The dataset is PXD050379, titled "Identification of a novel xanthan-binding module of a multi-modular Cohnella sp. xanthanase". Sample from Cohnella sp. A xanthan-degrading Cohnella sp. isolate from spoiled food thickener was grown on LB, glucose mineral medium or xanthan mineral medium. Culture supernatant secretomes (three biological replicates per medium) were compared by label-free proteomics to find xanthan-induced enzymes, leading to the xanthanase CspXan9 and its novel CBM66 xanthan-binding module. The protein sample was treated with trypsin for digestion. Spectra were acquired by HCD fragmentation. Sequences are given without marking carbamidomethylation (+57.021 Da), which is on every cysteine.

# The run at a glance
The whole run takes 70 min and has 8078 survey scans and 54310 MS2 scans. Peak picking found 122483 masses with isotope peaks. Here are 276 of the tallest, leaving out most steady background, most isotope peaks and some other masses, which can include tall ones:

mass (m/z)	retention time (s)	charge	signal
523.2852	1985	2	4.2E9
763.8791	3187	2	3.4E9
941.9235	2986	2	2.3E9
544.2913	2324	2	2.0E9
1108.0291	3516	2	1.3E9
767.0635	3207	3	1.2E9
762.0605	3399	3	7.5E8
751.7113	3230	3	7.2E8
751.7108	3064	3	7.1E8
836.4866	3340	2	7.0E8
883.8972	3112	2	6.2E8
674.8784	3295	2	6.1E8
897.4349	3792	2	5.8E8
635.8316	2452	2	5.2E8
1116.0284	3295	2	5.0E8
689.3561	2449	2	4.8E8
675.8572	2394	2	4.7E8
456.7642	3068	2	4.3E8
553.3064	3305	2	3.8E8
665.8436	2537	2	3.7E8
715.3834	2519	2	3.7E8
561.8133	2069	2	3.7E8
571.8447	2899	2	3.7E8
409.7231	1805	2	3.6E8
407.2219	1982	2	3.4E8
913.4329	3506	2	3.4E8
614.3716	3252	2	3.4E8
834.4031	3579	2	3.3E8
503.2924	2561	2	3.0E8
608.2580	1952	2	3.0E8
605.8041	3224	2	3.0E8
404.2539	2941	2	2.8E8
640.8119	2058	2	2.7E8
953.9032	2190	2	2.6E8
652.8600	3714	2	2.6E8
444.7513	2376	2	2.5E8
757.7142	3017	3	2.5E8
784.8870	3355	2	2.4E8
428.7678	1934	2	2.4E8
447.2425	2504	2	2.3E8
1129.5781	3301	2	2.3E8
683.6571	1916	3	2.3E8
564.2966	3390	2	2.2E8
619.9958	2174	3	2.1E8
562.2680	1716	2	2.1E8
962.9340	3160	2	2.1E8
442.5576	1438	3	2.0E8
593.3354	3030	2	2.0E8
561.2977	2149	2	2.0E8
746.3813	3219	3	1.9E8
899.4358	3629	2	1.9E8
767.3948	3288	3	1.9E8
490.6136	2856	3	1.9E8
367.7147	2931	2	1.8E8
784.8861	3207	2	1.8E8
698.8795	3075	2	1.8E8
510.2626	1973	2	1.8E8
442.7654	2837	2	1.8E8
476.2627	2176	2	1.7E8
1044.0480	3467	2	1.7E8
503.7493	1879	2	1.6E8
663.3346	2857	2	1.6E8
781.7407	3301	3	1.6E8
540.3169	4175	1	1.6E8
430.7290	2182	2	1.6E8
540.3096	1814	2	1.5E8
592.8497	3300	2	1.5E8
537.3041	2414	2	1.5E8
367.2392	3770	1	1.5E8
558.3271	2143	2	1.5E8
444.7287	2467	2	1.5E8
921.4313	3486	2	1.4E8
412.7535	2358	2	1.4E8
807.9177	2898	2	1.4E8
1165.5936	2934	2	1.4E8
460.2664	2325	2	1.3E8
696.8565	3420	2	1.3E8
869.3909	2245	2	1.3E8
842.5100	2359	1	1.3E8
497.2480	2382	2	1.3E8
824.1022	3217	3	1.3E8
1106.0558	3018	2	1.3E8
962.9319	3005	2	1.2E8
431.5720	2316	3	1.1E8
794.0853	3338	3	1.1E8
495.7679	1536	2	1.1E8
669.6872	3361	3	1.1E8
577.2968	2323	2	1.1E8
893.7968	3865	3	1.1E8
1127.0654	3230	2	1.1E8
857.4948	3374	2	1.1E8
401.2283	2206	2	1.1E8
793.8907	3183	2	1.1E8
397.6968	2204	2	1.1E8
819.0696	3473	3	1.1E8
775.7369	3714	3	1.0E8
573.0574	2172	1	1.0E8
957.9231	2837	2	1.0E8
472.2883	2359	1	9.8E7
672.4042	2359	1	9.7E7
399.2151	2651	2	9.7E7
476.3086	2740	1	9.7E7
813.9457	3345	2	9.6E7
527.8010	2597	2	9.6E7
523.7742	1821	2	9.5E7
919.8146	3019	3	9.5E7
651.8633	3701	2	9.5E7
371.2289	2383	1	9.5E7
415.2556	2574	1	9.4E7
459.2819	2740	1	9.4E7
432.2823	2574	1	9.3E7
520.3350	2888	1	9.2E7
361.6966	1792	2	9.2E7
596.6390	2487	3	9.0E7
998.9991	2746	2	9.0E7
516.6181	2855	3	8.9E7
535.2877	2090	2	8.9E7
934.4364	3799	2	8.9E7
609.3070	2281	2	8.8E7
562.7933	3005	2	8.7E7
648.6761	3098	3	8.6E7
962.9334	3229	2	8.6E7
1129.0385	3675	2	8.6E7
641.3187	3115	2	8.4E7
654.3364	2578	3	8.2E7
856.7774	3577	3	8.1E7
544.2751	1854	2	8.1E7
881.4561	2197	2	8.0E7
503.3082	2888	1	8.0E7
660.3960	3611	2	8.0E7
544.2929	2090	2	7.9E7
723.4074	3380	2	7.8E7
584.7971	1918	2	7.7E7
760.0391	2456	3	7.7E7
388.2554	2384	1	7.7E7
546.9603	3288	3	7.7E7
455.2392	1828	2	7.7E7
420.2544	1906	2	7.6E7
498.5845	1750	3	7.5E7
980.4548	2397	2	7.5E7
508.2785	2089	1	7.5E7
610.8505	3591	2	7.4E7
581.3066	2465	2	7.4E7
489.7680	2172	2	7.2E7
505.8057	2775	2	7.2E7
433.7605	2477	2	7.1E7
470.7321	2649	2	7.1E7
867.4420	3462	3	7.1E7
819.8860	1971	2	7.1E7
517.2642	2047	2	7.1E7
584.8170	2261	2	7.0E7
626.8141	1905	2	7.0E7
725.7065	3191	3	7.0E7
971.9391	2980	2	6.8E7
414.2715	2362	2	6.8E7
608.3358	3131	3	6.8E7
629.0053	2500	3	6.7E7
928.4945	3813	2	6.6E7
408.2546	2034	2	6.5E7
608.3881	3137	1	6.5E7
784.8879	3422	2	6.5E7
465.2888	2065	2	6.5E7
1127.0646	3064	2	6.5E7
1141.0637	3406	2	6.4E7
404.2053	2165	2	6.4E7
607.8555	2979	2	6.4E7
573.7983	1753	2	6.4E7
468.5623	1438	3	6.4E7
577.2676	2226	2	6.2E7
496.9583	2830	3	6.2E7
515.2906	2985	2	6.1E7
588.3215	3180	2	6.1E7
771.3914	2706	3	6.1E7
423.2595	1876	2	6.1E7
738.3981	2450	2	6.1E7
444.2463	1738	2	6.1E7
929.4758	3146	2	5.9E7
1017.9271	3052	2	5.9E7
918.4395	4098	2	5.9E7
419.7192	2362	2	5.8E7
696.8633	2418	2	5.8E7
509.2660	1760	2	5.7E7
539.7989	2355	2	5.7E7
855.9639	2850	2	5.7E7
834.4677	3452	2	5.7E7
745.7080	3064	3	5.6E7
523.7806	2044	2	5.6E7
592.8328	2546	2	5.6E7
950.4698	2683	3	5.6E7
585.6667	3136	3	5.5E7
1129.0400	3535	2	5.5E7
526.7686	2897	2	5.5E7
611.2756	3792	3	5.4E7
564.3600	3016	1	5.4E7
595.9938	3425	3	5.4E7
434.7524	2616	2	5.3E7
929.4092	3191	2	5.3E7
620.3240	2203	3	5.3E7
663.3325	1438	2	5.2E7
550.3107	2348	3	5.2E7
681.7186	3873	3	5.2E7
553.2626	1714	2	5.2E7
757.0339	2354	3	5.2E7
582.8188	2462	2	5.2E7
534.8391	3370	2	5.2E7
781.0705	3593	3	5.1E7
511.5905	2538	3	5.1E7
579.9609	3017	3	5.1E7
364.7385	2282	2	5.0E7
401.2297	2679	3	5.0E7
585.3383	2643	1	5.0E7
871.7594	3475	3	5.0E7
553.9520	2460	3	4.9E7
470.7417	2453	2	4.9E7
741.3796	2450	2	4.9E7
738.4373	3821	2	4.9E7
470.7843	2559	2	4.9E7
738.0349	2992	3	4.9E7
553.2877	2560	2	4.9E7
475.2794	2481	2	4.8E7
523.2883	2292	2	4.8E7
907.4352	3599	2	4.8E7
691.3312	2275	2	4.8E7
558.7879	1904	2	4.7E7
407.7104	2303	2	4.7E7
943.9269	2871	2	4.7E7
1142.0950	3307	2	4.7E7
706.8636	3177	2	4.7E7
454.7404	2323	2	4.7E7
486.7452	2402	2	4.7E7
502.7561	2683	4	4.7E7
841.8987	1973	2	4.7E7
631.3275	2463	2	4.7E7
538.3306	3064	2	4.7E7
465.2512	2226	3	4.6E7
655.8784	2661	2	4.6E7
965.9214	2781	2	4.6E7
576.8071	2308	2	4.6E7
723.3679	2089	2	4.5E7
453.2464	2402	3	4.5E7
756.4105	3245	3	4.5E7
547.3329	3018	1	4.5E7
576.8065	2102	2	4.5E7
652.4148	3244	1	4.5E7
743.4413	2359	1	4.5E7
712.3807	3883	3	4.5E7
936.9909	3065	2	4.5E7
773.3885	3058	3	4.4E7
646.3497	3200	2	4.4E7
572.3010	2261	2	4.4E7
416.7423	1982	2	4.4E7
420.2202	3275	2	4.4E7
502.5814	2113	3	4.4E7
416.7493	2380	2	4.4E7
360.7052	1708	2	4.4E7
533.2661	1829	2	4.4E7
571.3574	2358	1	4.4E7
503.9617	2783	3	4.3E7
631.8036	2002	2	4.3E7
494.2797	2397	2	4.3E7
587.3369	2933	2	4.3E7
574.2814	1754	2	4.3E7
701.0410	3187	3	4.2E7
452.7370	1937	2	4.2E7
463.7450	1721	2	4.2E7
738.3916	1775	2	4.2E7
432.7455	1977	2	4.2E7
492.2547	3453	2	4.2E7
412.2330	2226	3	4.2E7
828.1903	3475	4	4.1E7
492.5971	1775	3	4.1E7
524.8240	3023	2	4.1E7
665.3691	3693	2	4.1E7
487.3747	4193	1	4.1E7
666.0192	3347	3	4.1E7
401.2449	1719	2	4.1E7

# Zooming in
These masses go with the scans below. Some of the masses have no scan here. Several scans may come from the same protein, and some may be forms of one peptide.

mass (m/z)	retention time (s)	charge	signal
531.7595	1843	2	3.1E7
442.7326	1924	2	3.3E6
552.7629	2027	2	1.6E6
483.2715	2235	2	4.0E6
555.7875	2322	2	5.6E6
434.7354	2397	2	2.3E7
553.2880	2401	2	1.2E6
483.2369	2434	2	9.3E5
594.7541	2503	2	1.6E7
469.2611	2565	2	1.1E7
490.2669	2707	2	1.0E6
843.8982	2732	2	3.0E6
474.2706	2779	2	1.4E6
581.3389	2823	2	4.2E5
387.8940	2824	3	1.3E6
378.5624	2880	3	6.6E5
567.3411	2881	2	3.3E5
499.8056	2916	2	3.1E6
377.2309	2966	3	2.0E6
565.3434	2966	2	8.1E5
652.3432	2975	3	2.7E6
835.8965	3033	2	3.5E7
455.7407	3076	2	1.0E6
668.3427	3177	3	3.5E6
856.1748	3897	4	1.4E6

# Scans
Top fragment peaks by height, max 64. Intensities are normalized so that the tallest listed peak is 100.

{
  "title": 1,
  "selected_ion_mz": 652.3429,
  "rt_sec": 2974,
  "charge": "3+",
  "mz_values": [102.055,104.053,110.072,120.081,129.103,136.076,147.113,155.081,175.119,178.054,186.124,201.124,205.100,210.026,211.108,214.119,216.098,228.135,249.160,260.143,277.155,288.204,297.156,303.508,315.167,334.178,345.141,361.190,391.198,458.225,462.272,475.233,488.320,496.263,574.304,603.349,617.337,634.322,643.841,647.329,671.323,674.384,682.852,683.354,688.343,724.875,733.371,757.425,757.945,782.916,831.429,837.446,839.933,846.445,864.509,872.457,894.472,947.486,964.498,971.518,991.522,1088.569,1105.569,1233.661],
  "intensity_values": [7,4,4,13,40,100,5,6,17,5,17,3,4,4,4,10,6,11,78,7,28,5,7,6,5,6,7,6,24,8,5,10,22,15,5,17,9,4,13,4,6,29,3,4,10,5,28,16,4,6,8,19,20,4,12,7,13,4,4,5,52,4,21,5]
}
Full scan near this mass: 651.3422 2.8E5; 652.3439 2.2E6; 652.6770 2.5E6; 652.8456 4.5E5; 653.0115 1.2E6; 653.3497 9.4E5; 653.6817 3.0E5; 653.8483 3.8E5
Suggested sequence: YLNVTMKNPGYADSLIR [0.99]
From: Glycoside hydrolase family 9 protein (KB449_19600, A0ABT6TK39, Cohnella hashimotonis)
Identified fragments: 104.053 is Imm-M | 136.076 is Imm-Y | 155.081 is internal PG | 175.119 is y1 | 186.124 is internal NV-CO | 201.124 is internal VT | 214.119 is internal NV | 228.135 is internal LN | 249.160 is a2 | 260.143 is internal MK | 277.155 is b2 | 288.204 is y2 | 297.156 is internal NVT-H2O | 315.167 is internal NVT | 361.190 is internal TMK | 391.198 is b3 | 475.233 is internal TMKN | 488.320 is y4 | 496.263 is y9++ | 603.349 is y5 | 617.337 is y11++ | 674.384 is y6 | 682.852 is y12++ | 683.354 is y12++ M+1 | 724.875 is y13-NH3++ | 733.371 is y13++ | 782.916 is y14++ | 831.429 is y15-NH3++ | 837.446 is y7 | 839.933 is y15++ | 894.472 is y8 | 964.498 is b8 | 991.522 is y9 | 1105.569 is y10 | 1233.661 is y11

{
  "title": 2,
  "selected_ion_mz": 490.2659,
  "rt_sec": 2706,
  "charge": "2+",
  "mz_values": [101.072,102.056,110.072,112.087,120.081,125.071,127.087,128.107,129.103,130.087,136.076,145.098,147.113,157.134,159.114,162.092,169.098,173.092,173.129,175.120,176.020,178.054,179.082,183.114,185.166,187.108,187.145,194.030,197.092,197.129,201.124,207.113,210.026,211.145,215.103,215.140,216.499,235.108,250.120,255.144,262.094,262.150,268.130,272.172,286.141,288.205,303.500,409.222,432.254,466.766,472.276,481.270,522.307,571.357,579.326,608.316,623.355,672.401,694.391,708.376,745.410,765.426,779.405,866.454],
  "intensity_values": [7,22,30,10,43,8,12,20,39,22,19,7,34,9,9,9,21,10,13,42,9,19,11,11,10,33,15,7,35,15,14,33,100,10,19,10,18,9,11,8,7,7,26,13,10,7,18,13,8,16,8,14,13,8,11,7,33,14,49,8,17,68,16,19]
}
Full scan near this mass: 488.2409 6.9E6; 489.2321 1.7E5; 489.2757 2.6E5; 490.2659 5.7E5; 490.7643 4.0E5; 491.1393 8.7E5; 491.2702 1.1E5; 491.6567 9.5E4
Suggested sequence: (+42.01)-ATAATLFSR [0.80]; else other [0.20]
From: S-layer homology domain-containing protein (KB449_11300, A0ABT6TFD7, Cohnella hashimotonis), if the peptide is right
Identified fragments: 112.087 is Imm-R-NH3 | 120.081 is Imm-F | 175.120 is y1 | 187.108 is a2 | 197.092 is b2-H2O | 215.103 is b2 | 262.150 is y2 | 268.130 is b3-H2O | 286.141 is b3 | 409.222 is y3 | 522.307 is y4 | 623.355 is y5 | 694.391 is y6 | 765.426 is y7

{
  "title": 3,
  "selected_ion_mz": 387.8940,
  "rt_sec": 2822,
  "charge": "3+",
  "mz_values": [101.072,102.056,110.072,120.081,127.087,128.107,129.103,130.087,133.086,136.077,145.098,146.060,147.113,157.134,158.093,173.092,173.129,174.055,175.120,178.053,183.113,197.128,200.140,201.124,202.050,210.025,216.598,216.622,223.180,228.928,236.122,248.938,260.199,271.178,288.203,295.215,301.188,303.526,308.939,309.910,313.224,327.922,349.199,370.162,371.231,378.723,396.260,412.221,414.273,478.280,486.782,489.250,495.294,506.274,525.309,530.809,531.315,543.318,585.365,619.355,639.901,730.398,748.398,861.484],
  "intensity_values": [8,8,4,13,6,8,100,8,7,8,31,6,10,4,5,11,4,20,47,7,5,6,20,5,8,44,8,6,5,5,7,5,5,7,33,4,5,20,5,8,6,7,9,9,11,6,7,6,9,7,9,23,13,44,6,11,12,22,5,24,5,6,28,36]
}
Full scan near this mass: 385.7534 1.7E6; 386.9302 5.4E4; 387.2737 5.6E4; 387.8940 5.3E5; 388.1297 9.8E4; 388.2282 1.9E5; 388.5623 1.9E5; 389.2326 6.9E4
Suggested sequence: TAKLEIW(+31.99)LR [0.90]
From: Glycoside hydrolase family 9 protein (KB449_19600, A0ABT6TK39, Cohnella hashimotonis)
Identified fragments: 102.056 is Imm-E | 145.098 is a2 | 158.093 is y1-NH3 | 173.092 is b2 | 175.120 is y1 | 200.140 is internal AK | 271.178 is y2-NH3 | 288.203 is y2 | 301.188 is b3 | 313.224 is internal AKL | 371.231 is internal KLE | 396.260 is b4-H2O | 414.273 is b4 | 486.782 is y7-NH3++ | 489.250 is y3-NH3 | 495.294 is y7++ | 506.274 is y3 | 525.309 is b5-H2O | 530.809 is y8++ | 531.315 is y8++ M+1 | 543.318 is b5 | 619.355 is y4 | 730.398 is y5-H2O | 748.398 is y5 | 861.484 is y6

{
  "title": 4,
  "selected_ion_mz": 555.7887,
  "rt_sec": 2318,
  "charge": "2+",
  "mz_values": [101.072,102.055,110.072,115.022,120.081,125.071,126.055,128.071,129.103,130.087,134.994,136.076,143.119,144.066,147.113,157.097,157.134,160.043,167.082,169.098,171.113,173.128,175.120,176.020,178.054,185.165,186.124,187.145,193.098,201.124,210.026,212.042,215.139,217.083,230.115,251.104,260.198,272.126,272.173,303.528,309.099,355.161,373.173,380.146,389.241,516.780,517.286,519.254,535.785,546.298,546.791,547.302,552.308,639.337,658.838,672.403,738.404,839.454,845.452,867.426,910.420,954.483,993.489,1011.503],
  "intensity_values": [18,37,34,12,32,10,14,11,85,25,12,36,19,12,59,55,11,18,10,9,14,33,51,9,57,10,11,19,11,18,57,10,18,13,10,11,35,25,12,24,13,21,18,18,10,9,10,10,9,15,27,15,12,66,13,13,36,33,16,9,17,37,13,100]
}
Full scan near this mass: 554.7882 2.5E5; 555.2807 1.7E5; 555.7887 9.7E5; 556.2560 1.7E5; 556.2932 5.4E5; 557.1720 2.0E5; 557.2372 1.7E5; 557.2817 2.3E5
Suggested sequence: VGDTVSYEIK [0.99]
From: S-layer homology domain-containing protein (KB449_11300, A0ABT6TFD7, Cohnella hashimotonis)
Identified fragments: 102.055 is Imm-E | 129.103 is a2 | 130.087 is y1-NH3 | 136.076 is Imm-Y | 147.113 is y1 | 157.097 is b2 | 173.128 is internal TV-CO | 201.124 is internal TV | 217.083 is internal DT | 251.104 is internal SY | 260.198 is y2 | 272.126 is b3 | 355.161 is b4-H2O | 373.173 is b4 | 380.146 is internal SYE | 389.241 is y3 | 552.308 is y4 | 639.337 is y5 | 738.404 is y6 | 839.454 is y7 | 954.483 is y8 | 993.489 is y9-H2O | 1011.503 is y9

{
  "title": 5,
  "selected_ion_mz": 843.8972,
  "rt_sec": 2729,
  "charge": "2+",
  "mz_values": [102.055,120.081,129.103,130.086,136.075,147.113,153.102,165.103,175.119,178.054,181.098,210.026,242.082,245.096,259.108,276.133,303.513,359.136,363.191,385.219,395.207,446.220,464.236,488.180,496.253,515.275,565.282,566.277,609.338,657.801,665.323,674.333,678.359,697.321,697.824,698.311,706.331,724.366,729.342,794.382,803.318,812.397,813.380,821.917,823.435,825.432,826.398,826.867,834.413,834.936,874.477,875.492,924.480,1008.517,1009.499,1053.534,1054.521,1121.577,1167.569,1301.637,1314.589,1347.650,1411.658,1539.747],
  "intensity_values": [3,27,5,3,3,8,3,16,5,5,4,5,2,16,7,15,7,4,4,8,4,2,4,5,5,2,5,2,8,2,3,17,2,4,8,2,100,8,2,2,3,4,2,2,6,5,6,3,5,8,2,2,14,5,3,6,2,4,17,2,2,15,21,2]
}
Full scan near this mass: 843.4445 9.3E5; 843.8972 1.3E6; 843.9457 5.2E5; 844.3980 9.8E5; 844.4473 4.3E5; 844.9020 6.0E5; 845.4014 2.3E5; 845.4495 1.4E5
Suggested sequence: unassigned

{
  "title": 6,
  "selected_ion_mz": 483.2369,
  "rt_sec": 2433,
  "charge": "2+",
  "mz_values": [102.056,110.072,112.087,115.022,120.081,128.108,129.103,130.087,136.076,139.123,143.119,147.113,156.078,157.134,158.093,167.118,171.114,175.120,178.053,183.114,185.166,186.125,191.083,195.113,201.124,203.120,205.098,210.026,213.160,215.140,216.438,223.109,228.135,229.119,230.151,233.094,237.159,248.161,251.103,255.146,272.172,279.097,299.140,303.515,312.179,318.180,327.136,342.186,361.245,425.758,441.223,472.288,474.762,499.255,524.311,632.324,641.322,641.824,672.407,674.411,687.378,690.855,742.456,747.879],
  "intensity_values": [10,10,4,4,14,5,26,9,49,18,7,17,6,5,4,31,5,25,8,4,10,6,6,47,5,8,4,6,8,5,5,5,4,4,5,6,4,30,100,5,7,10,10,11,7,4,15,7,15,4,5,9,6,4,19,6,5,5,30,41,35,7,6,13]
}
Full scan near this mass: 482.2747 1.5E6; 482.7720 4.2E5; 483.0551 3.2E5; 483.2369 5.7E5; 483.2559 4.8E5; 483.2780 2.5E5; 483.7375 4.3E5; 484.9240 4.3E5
Suggested sequence: DYYYITK [0.90]
From: Glycoside hydrolase family 9 protein (KB449_19600, A0ABT6TK39, Cohnella hashimotonis)
Identified fragments: 129.103 is y1-H2O | 130.087 is y1-NH3 | 136.076 is Imm-Y | 147.113 is y1 | 230.151 is y2-H2O | 248.161 is y2 | 251.103 is a2 | 279.097 is b2 | 361.245 is y3 | 524.311 is y4 | 687.378 is y5

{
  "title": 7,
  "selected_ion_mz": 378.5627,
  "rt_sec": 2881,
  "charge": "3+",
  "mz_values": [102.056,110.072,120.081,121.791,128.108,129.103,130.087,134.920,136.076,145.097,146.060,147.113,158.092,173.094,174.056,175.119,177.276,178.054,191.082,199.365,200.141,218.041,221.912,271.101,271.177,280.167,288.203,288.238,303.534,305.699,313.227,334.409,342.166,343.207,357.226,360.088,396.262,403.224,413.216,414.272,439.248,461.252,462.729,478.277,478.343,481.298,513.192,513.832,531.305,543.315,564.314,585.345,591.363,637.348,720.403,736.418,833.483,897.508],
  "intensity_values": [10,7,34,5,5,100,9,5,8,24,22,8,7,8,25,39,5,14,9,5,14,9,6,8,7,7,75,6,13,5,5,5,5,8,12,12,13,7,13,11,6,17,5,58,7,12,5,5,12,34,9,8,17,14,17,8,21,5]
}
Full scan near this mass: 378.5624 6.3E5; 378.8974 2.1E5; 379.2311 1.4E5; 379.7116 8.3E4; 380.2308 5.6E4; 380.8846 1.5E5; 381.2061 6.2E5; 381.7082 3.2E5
Compared with scan 3, this peptide measures about 27.99 Da lighter. The peaks in common include scan 3's b2, b4, b5, y1 and y2. Shifted by that mass, divided by the ion's charge: scan 3's y3 to 478.277, y4 to 591.363, y5 to 720.403, y6 to 833.483, y7++ to 481.298.
Suggested sequence: TAKLEIW(+3.99)LR [0.90]
From: Glycoside hydrolase family 9 protein (KB449_19600, A0ABT6TK39, Cohnella hashimotonis)
Identified fragments: 102.056 is Imm-E | 145.097 is a2 | 158.092 is y1-NH3 | 173.094 is b2 | 175.119 is y1 | 200.141 is internal AK | 271.177 is y2-NH3 | 288.203 is y2 | 313.227 is internal AKL | 396.262 is b4-H2O | 414.272 is b4 | 461.252 is y3-NH3 | 478.277 is y3 | 481.298 is y7++ | 543.315 is b5 | 591.363 is y4 | 720.403 is y5 | 833.483 is y6

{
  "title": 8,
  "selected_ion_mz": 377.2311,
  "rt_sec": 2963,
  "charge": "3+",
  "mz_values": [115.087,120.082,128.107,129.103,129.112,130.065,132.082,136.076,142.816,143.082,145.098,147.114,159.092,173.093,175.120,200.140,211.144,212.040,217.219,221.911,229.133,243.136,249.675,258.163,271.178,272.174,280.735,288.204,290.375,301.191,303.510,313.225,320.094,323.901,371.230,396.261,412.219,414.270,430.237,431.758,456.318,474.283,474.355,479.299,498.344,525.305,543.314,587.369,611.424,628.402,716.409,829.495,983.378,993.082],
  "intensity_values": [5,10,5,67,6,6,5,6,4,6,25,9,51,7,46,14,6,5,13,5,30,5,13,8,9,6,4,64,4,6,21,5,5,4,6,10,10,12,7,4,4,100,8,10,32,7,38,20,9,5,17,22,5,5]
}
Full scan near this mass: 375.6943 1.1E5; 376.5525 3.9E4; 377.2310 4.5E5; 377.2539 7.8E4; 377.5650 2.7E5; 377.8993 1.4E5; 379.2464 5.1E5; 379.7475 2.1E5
Against scan 7, this peptide measures about 3.99 Da lighter. The peaks in common include that scan's b2, b4, b5, y1 and y2. Moved by the same mass, divided by the ion's charge: scan 7's y3 to 474.283, y4 to 587.369, y5 to 716.409, y6 to 829.495, y7++ to 479.299.
Suggested sequence: TAKLEIWLR [0.99]
From: Glycoside hydrolase family 9 protein (KB449_19600, A0ABT6TK39, Cohnella hashimotonis)
Identified fragments: 129.112 is Imm-R | 145.098 is a2 | 159.092 is Imm-W | 173.093 is b2 | 175.120 is y1 | 200.140 is internal AK | 229.133 is y3-NH3++ | 243.136 is internal LE | 271.178 is y2-NH3 | 288.204 is y2 | 301.191 is b3 | 313.225 is internal AKL | 371.230 is precursor-H2O+++ | 396.261 is b4-H2O | 414.270 is b4 | 474.283 is y3 | 479.299 is y7++ | 525.305 is b5-H2O | 543.314 is b5 | 587.369 is y4 | 716.409 is y5 | 829.495 is y6

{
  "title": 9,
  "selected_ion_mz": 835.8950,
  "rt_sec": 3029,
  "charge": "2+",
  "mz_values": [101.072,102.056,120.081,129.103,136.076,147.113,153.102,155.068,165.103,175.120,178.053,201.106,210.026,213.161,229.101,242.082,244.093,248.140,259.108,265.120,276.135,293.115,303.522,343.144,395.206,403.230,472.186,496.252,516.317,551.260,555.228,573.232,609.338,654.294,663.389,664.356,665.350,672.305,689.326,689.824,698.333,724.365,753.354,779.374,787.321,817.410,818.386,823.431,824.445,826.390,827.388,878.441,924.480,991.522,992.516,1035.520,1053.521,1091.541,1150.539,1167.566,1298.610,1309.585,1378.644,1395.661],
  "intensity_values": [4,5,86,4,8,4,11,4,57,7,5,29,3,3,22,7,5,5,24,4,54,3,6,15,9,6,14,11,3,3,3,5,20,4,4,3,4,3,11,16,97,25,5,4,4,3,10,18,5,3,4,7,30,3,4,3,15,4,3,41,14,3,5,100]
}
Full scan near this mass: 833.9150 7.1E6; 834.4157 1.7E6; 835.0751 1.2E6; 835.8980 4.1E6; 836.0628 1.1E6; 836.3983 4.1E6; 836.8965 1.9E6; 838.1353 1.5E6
Suggested sequence: no peptide assigned

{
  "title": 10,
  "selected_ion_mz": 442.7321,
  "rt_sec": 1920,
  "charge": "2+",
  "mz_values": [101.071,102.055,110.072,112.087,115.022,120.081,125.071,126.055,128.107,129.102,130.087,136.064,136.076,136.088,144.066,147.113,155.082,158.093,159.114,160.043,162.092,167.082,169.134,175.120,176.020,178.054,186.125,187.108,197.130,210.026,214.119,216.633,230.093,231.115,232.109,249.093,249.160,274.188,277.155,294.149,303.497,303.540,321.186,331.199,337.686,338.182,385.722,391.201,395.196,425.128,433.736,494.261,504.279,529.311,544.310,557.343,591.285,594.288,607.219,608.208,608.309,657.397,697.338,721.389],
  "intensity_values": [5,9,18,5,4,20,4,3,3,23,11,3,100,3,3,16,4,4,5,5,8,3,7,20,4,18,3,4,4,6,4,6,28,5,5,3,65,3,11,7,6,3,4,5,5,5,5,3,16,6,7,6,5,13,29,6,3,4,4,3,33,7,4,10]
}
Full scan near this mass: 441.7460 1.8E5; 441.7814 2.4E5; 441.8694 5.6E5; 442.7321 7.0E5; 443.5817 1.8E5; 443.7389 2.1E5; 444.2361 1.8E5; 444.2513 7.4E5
Suggested sequence: YLNVTM(+15.99)K [0.99]
From: Glycoside hydrolase family 9 protein (KB449_19600, A0ABT6TK39, Cohnella hashimotonis)
Identified fragments: 129.102 is y1-H2O | 130.087 is y1-NH3 | 136.076 is Imm-Y | 147.113 is y1 | 186.125 is internal NV-CO | 214.119 is internal NV | 249.160 is a2 | 277.155 is b2 | 294.149 is y2 | 331.199 is y3-CH4SO | 391.201 is b3 | 395.196 is y3 | 494.261 is y4 | 544.310 is y5-CH4SO | 591.285 is y5-NH3 | 608.309 is y5 | 657.397 is y6-CH4SO | 721.389 is y6

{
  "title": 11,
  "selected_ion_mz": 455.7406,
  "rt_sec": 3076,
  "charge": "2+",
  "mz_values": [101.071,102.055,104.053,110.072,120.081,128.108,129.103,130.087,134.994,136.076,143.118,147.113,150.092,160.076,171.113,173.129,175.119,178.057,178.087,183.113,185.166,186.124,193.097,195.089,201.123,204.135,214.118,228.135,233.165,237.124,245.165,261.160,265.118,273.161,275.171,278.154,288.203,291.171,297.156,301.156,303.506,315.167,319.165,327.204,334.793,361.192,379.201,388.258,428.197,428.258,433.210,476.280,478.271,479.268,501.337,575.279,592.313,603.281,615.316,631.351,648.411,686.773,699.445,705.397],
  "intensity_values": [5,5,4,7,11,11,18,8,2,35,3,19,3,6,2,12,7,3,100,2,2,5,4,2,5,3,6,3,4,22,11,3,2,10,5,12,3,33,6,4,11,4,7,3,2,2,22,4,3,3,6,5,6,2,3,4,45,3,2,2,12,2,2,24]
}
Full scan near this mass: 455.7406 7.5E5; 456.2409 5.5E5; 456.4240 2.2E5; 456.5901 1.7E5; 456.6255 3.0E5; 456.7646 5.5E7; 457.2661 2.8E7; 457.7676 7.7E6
Suggested sequence: (+42.01)-YLNVTMK [0.85]; else other [0.15]
From: Glycoside hydrolase family 9 protein (KB449_19600, A0ABT6TK39, Cohnella hashimotonis)
Identified fragments: 104.053 is Imm-M | 129.103 is y1-H2O | 130.087 is y1-NH3 | 136.076 is Imm-Y | 147.113 is y1 | 173.129 is internal VT-CO | 178.087 is a1 | 183.113 is internal VT-H2O | 186.124 is internal NV-CO | 201.123 is internal VT | 214.118 is internal NV | 228.135 is internal LN | 278.154 is y2 | 291.171 is a2 | 297.156 is internal NVT-H2O | 301.156 is b2-H2O | 315.167 is internal NVT | 319.165 is b2 | 327.204 is internal LNV | 361.192 is y3-H2O | 379.201 is y3 | 433.210 is b3 | 478.271 is y4 | 592.313 is y5 | 615.316 is b5-H2O | 705.397 is y6

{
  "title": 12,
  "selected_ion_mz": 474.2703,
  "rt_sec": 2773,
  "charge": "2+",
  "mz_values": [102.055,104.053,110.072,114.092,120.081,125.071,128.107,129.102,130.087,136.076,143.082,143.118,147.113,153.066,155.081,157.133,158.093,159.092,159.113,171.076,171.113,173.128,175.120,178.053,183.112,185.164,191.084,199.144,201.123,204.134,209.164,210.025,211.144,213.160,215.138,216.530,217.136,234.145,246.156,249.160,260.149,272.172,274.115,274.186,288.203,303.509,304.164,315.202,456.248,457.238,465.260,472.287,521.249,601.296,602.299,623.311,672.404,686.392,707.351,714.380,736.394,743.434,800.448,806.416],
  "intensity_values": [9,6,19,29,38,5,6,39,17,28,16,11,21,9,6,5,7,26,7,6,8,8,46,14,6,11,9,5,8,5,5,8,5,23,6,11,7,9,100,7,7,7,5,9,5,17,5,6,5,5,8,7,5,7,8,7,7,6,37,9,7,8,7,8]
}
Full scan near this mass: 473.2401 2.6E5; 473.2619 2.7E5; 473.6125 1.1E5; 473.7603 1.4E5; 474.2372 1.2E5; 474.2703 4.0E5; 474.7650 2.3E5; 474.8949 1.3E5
Suggested sequence: no peptide assigned

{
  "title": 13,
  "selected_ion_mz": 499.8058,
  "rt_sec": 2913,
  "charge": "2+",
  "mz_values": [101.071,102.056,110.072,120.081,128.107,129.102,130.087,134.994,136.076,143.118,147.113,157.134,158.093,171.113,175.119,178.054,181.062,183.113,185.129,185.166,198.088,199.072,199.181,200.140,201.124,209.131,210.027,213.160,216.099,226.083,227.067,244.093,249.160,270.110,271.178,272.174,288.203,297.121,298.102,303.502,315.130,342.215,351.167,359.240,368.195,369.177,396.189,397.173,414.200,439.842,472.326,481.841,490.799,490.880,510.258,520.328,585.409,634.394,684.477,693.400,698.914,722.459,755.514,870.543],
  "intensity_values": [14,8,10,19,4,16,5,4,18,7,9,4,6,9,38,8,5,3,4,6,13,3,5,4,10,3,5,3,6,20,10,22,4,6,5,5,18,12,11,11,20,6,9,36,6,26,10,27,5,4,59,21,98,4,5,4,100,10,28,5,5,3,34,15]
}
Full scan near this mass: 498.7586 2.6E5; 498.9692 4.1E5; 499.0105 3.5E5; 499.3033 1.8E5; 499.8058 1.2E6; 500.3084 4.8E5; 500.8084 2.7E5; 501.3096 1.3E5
Suggested sequence: QDAVIIAIR [0.99]
From: S-layer homology domain-containing protein (KB449_11300, A0ABT6TFD7, Cohnella hashimotonis)
Identified fragments: 101.071 is a1 | 143.118 is internal AV-CO | 157.134 is internal IA-CO | 158.093 is y1-NH3 | 171.113 is internal AV | 175.119 is y1 | 185.129 is internal IA | 185.166 is internal VI-CO | 213.160 is internal VI | 216.099 is a2 | 226.083 is b2-H2O | 227.067 is b2-NH3 | 244.093 is b2 | 271.178 is y2-NH3 | 288.203 is y2 | 297.121 is b3-H2O | 298.102 is b3-NH3 | 315.130 is b3 | 342.215 is y3-NH3 | 359.240 is y3 | 396.189 is b4-H2O | 397.173 is b4-NH3 | 414.200 is b4 | 472.326 is y4 | 490.799 is precursor-H2O++ | 510.258 is b5-NH3 | 585.409 is y5 | 684.477 is y6 | 693.400 is b7-H2O | 755.514 is y7 | 870.543 is y8

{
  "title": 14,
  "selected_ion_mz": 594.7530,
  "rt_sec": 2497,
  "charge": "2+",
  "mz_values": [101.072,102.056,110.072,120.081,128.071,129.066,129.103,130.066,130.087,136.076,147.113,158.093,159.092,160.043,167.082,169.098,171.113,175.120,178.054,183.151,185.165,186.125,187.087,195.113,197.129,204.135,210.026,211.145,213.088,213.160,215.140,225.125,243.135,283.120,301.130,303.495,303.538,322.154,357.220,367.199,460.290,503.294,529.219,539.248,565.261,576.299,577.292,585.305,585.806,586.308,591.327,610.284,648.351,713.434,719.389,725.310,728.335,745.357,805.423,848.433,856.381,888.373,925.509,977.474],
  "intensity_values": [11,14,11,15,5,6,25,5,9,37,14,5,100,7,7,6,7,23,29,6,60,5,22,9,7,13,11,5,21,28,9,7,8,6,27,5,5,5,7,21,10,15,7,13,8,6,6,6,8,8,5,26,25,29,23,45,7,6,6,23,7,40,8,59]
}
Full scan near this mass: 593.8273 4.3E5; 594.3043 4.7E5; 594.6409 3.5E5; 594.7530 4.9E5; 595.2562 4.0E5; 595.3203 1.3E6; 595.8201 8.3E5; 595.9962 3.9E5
Suggested sequence: GGWYDAGDYGK [0.99]
From: Glycoside hydrolase family 9 protein (KB449_19600, A0ABT6TK39, Cohnella hashimotonis)
Identified fragments: 129.103 is y1-H2O | 130.087 is y1-NH3 | 136.076 is Imm-Y | 147.113 is y1 | 159.092 is Imm-W | 186.125 is y2-H2O | 204.135 is y2 | 283.120 is b3-H2O | 301.130 is b3 | 367.199 is y3 | 529.219 is y9-NH3++ | 539.248 is y5 | 610.284 is y6 | 725.310 is y7 | 888.373 is y8

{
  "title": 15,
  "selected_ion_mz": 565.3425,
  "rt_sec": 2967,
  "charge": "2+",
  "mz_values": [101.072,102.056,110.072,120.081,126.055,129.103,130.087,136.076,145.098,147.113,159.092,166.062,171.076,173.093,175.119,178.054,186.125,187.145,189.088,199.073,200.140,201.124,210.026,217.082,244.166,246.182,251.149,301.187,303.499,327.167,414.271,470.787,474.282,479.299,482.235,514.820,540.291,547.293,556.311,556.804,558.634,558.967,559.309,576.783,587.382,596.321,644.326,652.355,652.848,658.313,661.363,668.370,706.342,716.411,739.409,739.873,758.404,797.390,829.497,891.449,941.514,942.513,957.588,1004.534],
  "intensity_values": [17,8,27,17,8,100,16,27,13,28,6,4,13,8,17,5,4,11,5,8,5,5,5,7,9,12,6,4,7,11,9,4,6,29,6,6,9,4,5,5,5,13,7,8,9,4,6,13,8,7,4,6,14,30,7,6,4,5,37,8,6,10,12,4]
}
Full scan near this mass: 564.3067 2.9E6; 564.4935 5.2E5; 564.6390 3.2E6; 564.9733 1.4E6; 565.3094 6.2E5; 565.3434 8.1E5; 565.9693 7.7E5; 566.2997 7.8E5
Same neutral mass as scan 8, in a different charge state and at about the same time. Shared peaks include scan 8's b2, b3, b4, y1, y3, y5, y6 and y7++.
Suggested sequence: TAKLEIWLR [0.99]
From: Glycoside hydrolase family 9 protein (KB449_19600, A0ABT6TK39, Cohnella hashimotonis)
Identified fragments: 102.056 is Imm-E | 145.098 is a2 | 159.092 is Imm-W | 173.093 is b2 | 175.119 is y1 | 301.187 is b3 | 414.271 is b4 | 470.787 is y7-NH3++ | 474.282 is y3 | 479.299 is y7++ | 514.820 is y8++ | 716.411 is y5 | 829.497 is y6 | 957.588 is y7

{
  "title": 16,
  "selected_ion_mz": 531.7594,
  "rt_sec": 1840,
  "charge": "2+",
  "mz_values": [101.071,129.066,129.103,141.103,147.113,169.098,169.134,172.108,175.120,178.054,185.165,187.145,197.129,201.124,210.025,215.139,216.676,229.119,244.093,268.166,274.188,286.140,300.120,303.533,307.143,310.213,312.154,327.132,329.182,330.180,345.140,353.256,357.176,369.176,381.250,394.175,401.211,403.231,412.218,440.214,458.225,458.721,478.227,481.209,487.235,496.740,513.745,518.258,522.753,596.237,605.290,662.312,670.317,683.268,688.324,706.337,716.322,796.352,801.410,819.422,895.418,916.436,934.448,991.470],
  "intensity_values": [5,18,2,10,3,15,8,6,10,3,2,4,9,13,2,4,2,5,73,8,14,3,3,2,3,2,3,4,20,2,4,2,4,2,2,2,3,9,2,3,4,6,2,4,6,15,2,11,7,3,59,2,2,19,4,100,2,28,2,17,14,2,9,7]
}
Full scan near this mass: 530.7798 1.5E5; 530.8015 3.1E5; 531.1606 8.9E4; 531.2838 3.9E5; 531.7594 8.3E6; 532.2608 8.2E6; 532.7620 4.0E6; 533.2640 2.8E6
Suggested sequence: AGDLTSDEVR [0.99]
From: Glycoside hydrolase family 9 protein (KB449_19600, A0ABT6TK39, Cohnella hashimotonis)
Identified fragments: 101.071 is a2 | 129.066 is b2 | 175.120 is y1 | 187.145 is internal LT-CO | 197.129 is internal LT-H2O | 201.124 is internal DL-CO | 215.139 is internal LT | 229.119 is internal DL | 244.093 is b3 | 274.188 is y2 | 286.140 is internal GDL | 329.182 is a4 | 357.176 is b4 | 401.211 is y7-H2O++ | 403.231 is y3 | 440.214 is b5-H2O | 458.225 is b5 | 458.721 is y8-H2O++ | 487.235 is y9-H2O++ | 518.258 is y4 | 522.753 is precursor-H2O++ | 605.290 is y5 | 688.324 is y6-H2O | 706.337 is y6 | 801.410 is y7-H2O | 819.422 is y7 | 916.436 is y8-H2O | 934.448 is y8 | 991.470 is y9

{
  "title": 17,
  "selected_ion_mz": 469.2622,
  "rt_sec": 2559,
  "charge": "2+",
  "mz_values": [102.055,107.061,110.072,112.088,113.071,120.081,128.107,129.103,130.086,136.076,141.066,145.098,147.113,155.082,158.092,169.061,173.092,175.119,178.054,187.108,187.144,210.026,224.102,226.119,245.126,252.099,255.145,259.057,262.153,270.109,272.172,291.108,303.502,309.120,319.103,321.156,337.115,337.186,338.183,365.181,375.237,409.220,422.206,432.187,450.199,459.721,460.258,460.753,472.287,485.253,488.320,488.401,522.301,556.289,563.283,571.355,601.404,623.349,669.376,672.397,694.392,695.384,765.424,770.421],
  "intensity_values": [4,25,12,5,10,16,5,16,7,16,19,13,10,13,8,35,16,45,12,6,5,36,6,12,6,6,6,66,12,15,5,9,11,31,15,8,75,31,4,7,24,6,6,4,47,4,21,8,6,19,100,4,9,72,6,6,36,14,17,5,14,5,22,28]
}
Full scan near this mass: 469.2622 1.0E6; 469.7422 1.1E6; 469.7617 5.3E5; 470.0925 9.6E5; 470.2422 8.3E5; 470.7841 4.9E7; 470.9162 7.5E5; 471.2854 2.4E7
Suggested sequence: ATAATLFSR [0.99]
From: S-layer homology domain-containing protein (KB449_11300, A0ABT6TFD7, Cohnella hashimotonis)
Identified fragments: 112.088 is Imm-R-NH3 | 120.081 is Imm-F | 145.098 is a2 | 155.082 is b2-H2O | 158.092 is y1-NH3 | 173.092 is b2 | 175.119 is y1 | 226.119 is b3-H2O | 245.126 is y2-NH3 | 262.153 is y2 | 409.220 is y3 | 460.258 is precursor-H2O++ | 460.753 is precursor-NH3++ | 522.301 is y4 | 623.349 is y5 | 694.392 is y6 | 765.424 is y7

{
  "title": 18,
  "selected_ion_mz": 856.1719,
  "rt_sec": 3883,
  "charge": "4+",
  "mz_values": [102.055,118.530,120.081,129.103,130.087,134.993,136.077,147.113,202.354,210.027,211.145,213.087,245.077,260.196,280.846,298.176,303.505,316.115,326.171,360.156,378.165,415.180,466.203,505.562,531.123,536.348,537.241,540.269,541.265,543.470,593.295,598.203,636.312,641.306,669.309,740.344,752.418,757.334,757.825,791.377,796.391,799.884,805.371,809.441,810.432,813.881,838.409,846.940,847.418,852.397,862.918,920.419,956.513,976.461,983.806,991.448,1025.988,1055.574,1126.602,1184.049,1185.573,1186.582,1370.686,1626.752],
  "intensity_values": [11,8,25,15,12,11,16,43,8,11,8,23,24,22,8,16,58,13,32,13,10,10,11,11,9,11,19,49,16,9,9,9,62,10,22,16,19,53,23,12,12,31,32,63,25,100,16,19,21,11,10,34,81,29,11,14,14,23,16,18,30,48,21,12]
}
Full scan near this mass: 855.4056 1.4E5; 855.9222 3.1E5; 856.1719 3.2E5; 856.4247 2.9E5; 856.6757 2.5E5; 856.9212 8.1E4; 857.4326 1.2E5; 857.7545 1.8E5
Suggested sequence: HADAAAVKYDNDANGIPDLVDEAVFGSEYLIK picked at isotope +1 [0.90]
From: Glycoside hydrolase family 9 protein (KB449_19600, A0ABT6TK39, Cohnella hashimotonis)
Identified fragments: 102.055 is Imm-E | 120.081 is Imm-F | 129.103 is y1-H2O | 130.087 is y1-NH3 | 136.077 is Imm-Y | 147.113 is y1 | 211.145 is internal IP | 213.087 is internal PD | 245.077 is internal DE | 260.196 is y2 | 316.115 is internal DEA | 326.171 is internal IPD | 415.180 is internal VDEA | 466.203 is b5 | 536.348 is y4 | 537.241 is b6 | 540.269 is internal PDLVD | 636.312 is b7 | 669.309 is internal PDLVDE | 752.418 is y6 | 757.334 is b15++ | 805.371 is b16-NH3++ | 809.441 is y7 | 813.881 is b16++ | 956.513 is y8 | 976.461 is b19++ | 1025.988 is b20++ | 1055.574 is y9 | 1126.602 is y10 | 1370.686 is y12 | 1626.752 is b16

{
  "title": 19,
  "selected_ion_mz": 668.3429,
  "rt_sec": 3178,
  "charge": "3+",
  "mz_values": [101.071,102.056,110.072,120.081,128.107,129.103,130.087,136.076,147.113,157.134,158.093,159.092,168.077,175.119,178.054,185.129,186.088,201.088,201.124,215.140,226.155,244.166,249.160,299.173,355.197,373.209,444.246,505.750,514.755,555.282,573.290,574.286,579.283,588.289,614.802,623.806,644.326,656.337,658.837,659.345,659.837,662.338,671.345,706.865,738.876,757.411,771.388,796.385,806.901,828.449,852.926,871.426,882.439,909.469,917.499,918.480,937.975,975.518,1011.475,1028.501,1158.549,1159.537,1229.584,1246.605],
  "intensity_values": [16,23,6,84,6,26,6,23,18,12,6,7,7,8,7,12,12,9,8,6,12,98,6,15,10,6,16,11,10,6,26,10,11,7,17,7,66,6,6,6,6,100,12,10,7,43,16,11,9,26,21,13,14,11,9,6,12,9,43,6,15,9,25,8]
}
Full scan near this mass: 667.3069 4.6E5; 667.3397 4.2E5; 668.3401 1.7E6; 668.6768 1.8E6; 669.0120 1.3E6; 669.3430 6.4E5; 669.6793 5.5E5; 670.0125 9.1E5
Suggested sequence: EGLLSRNEEFALAEAEPK [0.99]
From: S-layer homology domain-containing protein (KB449_11300, A0ABT6TFD7, Cohnella hashimotonis)
Identified fragments: 102.056 is a1 | 120.081 is Imm-F | 129.103 is y1-H2O | 130.087 is y1-NH3 | 147.113 is y1 | 157.134 is internal AL-CO | 185.129 is internal AL | 201.088 is internal AE | 201.124 is internal LS | 226.155 is y2-H2O | 244.166 is y2 | 355.197 is y3-H2O | 373.209 is y3 | 444.246 is y4 | 505.750 is b9-H2O++ | 514.755 is b9++ | 555.282 is y5-H2O | 573.290 is y5 | 579.283 is b10-H2O++ | 588.289 is b10++ | 614.802 is b11-H2O++ | 623.806 is b11++ | 644.326 is y6 | 662.338 is precursor-H2O+++ | 671.345 is b12-H2O++ | 706.865 is b13-H2O++ | 757.411 is y7 | 771.388 is b14-H2O++ | 806.901 is b15-H2O++ | 828.449 is y8 | 871.426 is b16-H2O++ | 882.439 is b8-NH3 | 975.518 is y9 | 1011.475 is b9-NH3 | 1028.501 is b9 | 1158.549 is b10-NH3 | 1229.584 is b11-NH3 | 1246.605 is b11

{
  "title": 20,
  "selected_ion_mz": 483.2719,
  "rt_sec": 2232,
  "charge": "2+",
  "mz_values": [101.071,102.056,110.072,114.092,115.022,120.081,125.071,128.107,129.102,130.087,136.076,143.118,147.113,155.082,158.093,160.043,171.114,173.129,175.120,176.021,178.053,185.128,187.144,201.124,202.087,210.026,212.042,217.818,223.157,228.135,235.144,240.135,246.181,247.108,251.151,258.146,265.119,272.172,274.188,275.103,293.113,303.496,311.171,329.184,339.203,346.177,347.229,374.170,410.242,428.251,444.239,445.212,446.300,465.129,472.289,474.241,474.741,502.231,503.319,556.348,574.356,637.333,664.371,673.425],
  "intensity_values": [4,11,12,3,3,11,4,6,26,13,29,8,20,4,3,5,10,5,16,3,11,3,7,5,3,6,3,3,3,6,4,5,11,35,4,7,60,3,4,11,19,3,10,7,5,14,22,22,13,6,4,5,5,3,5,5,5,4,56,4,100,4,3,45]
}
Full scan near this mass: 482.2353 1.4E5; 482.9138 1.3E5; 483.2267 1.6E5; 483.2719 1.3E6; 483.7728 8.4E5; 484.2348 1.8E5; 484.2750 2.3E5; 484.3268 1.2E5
Suggested sequence: EYVAGVTVK [0.99]
From: S-layer homology domain-containing protein (KB449_11300, A0ABT6TFD7, Cohnella hashimotonis)
Identified fragments: 102.056 is a1 | 129.102 is y1-H2O | 130.087 is y1-NH3 | 136.076 is Imm-Y | 143.118 is internal VA-CO | 147.113 is y1 | 171.114 is internal VA | 173.129 is internal VT-CO | 201.124 is internal VT | 228.135 is internal VAG | 240.135 is internal GVT-H2O | 246.181 is y2 | 258.146 is internal GVT | 265.119 is a2 | 275.103 is b2-H2O | 293.113 is b2 | 329.184 is internal AGVT | 347.229 is y3 | 374.170 is b3-H2O | 445.212 is b4-H2O | 446.300 is y4 | 502.231 is b5-H2O | 503.319 is y5 | 556.348 is y6-H2O | 574.356 is y6 | 673.425 is y7

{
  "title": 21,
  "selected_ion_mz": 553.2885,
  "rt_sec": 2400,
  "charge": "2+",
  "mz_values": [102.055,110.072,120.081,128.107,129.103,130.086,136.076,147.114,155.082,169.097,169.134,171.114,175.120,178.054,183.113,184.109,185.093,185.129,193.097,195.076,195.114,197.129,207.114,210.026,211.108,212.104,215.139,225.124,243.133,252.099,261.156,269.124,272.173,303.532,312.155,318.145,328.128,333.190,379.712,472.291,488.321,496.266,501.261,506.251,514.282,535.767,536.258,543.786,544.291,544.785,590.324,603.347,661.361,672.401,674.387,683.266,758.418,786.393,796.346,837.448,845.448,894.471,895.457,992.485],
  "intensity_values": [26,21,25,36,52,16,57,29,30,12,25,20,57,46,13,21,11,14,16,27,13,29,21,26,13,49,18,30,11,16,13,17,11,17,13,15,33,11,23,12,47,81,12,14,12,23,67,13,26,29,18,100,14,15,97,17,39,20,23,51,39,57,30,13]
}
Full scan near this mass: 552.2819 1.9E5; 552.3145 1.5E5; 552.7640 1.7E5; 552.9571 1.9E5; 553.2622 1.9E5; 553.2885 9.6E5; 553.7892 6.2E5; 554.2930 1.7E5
Against scan 1, this peptide measures about 849.44 Da lighter. Recurring here: that scan's y1, y4, y5, y6, y7, y8 and y9++.
Suggested sequence: NPGYADSLIR [0.99]
From: Glycoside hydrolase family 9 protein (KB449_19600, A0ABT6TK39, Cohnella hashimotonis)
Identified fragments: 136.076 is Imm-Y | 175.120 is y1 | 184.109 is a2 | 195.076 is b2-NH3 | 212.104 is b2 | 252.099 is b3-NH3 | 269.124 is b3 | 318.145 is internal PGY | 488.321 is y4 | 496.266 is y9++ | 603.347 is y5 | 674.387 is y6 | 837.448 is y7 | 894.471 is y8

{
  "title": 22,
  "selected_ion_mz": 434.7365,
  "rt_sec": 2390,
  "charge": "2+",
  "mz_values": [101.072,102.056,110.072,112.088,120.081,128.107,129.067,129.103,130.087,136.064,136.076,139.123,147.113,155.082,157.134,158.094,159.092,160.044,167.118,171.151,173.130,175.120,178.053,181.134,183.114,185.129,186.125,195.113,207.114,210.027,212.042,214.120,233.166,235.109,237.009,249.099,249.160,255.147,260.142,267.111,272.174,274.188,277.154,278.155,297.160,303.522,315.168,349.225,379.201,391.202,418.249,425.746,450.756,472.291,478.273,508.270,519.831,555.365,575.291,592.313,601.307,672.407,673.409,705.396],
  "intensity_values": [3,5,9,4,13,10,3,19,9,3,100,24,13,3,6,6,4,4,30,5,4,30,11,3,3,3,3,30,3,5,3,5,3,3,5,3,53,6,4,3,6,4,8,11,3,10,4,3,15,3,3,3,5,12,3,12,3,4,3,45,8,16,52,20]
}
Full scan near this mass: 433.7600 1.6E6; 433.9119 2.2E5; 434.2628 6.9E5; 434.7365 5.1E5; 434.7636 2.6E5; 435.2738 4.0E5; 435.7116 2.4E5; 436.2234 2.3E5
Compared with scan 10, this peptide measures about 15.99 Da lighter. The peaks in common include that scan's b2, b3 and y1. Moved by the same mass: that scan's y2 to 278.155, y3 to 379.201, y4 to 478.273, y5 to 592.313, y6 to 705.396.
Suggested sequence: YLNVTMK [0.99]
From: Glycoside hydrolase family 9 protein (KB449_19600, A0ABT6TK39, Cohnella hashimotonis)
Identified fragments: 129.103 is y1-H2O | 130.087 is y1-NH3 | 136.076 is Imm-Y | 147.113 is y1 | 186.125 is internal NV-CO | 214.120 is internal NV | 249.160 is a2 | 260.142 is y2-H2O | 277.154 is b2 | 278.155 is y2 | 315.168 is internal NVT | 379.201 is y3 | 391.202 is b3 | 478.273 is y4 | 575.291 is y5-NH3 | 592.313 is y5 | 705.396 is y6

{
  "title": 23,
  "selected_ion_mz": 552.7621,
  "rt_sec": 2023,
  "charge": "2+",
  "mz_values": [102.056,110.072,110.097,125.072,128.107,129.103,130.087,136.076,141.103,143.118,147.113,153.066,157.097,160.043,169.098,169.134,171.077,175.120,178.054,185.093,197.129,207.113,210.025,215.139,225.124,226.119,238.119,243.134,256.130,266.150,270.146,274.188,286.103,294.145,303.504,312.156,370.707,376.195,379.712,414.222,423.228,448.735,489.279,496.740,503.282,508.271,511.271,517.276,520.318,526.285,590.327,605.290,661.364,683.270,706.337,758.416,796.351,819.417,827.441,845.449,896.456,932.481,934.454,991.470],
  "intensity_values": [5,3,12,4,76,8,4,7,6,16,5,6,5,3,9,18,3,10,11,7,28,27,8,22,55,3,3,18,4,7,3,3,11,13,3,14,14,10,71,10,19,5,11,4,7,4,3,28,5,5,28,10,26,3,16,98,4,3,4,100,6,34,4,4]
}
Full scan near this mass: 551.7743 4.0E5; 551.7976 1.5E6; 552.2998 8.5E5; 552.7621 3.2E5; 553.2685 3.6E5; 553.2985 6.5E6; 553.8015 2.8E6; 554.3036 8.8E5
Suggested sequence: (+42.01)-AGDLTSDEVR [0.40]; else other [0.60]
From: Glycoside hydrolase family 9 protein (KB449_19600, A0ABT6TK39, Cohnella hashimotonis), if the peptide is right
Identified fragments: 102.056 is Imm-E | 153.066 is b2-H2O | 171.077 is b2 | 175.120 is y1 | 274.188 is y2 | 286.103 is b3 | 294.145 is y5-H2O++ | 605.290 is y5 | 706.337 is y6 | 819.417 is y7 | 934.454 is y8 | 991.470 is y9

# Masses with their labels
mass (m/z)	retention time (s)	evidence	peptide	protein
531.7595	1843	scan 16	AGDLTSDEVR	Glycoside hydrolase family 9 protein (A0ABT6TK39)
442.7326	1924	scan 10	YLNVTM(+15.99)K	Glycoside hydrolase family 9 protein (A0ABT6TK39)
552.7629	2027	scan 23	(+42.01)-AGDLTSDEVR (only a guess)	Glycoside hydrolase family 9 protein (A0ABT6TK39), if the peptide is right
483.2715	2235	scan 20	EYVAGVTVK	S-layer homology domain-containing protein (A0ABT6TFD7)
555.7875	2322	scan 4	VGDTVSYEIK	S-layer homology domain-containing protein (A0ABT6TFD7)
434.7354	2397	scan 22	YLNVTMK	Glycoside hydrolase family 9 protein (A0ABT6TK39)
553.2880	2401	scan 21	NPGYADSLIR	Glycoside hydrolase family 9 protein (A0ABT6TK39)
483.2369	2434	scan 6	DYYYITK	Glycoside hydrolase family 9 protein (A0ABT6TK39)
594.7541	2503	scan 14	GGWYDAGDYGK	Glycoside hydrolase family 9 protein (A0ABT6TK39)
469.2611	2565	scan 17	ATAATLFSR	S-layer homology domain-containing protein (A0ABT6TFD7)
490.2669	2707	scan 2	(+42.01)-ATAATLFSR (uncertain)	S-layer homology domain-containing protein (A0ABT6TFD7), if the peptide is right
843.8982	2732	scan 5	not assigned	-
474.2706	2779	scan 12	not assigned	-
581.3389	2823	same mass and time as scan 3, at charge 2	TAKLEIW(+31.99)LR	Glycoside hydrolase family 9 protein (A0ABT6TK39)
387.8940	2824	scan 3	TAKLEIW(+31.99)LR	Glycoside hydrolase family 9 protein (A0ABT6TK39)
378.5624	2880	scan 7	TAKLEIW(+3.99)LR	Glycoside hydrolase family 9 protein (A0ABT6TK39)
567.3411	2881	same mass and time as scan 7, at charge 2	TAKLEIW(+3.99)LR	Glycoside hydrolase family 9 protein (A0ABT6TK39)
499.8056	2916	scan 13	QDAVIIAIR	S-layer homology domain-containing protein (A0ABT6TFD7)
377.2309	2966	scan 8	TAKLEIWLR	Glycoside hydrolase family 9 protein (A0ABT6TK39)
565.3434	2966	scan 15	TAKLEIWLR	Glycoside hydrolase family 9 protein (A0ABT6TK39)
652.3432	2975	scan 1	YLNVTMKNPGYADSLIR	Glycoside hydrolase family 9 protein (A0ABT6TK39)
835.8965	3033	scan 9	not assigned	-
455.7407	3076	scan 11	(+42.01)-YLNVTMK	Glycoside hydrolase family 9 protein (A0ABT6TK39)
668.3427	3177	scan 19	EGLLSRNEEFALAEAEPK	S-layer homology domain-containing protein (A0ABT6TFD7)
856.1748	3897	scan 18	HADAAAVKYDNDANGIPDLVDEAVFGSEYLIK picked at isotope +1	Glycoside hydrolase family 9 protein (A0ABT6TK39)

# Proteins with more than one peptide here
- Scans 1, 3, 6, 7, 8, 10, 11, 14, 15, 16, 18, 21 and 22: 8 peptides of Glycoside hydrolase family 9 protein (KB449_19600, A0ABT6TK39, Cohnella hashimotonis). These scans cover residues 116-132, 173-181, 268-274, 286-295, 461-471 and 489-520 of its 1406 residues. Scan 23 may belong here too.
- Scans 4, 13, 17, 19 and 20: 5 peptides of S-layer homology domain-containing protein (KB449_11300, A0ABT6TFD7, Cohnella hashimotonis). These scans cover residues 78-86, 122-139, 211-219, 440-449 and 495-503 of its 902 residues. Scan 2 may belong here too.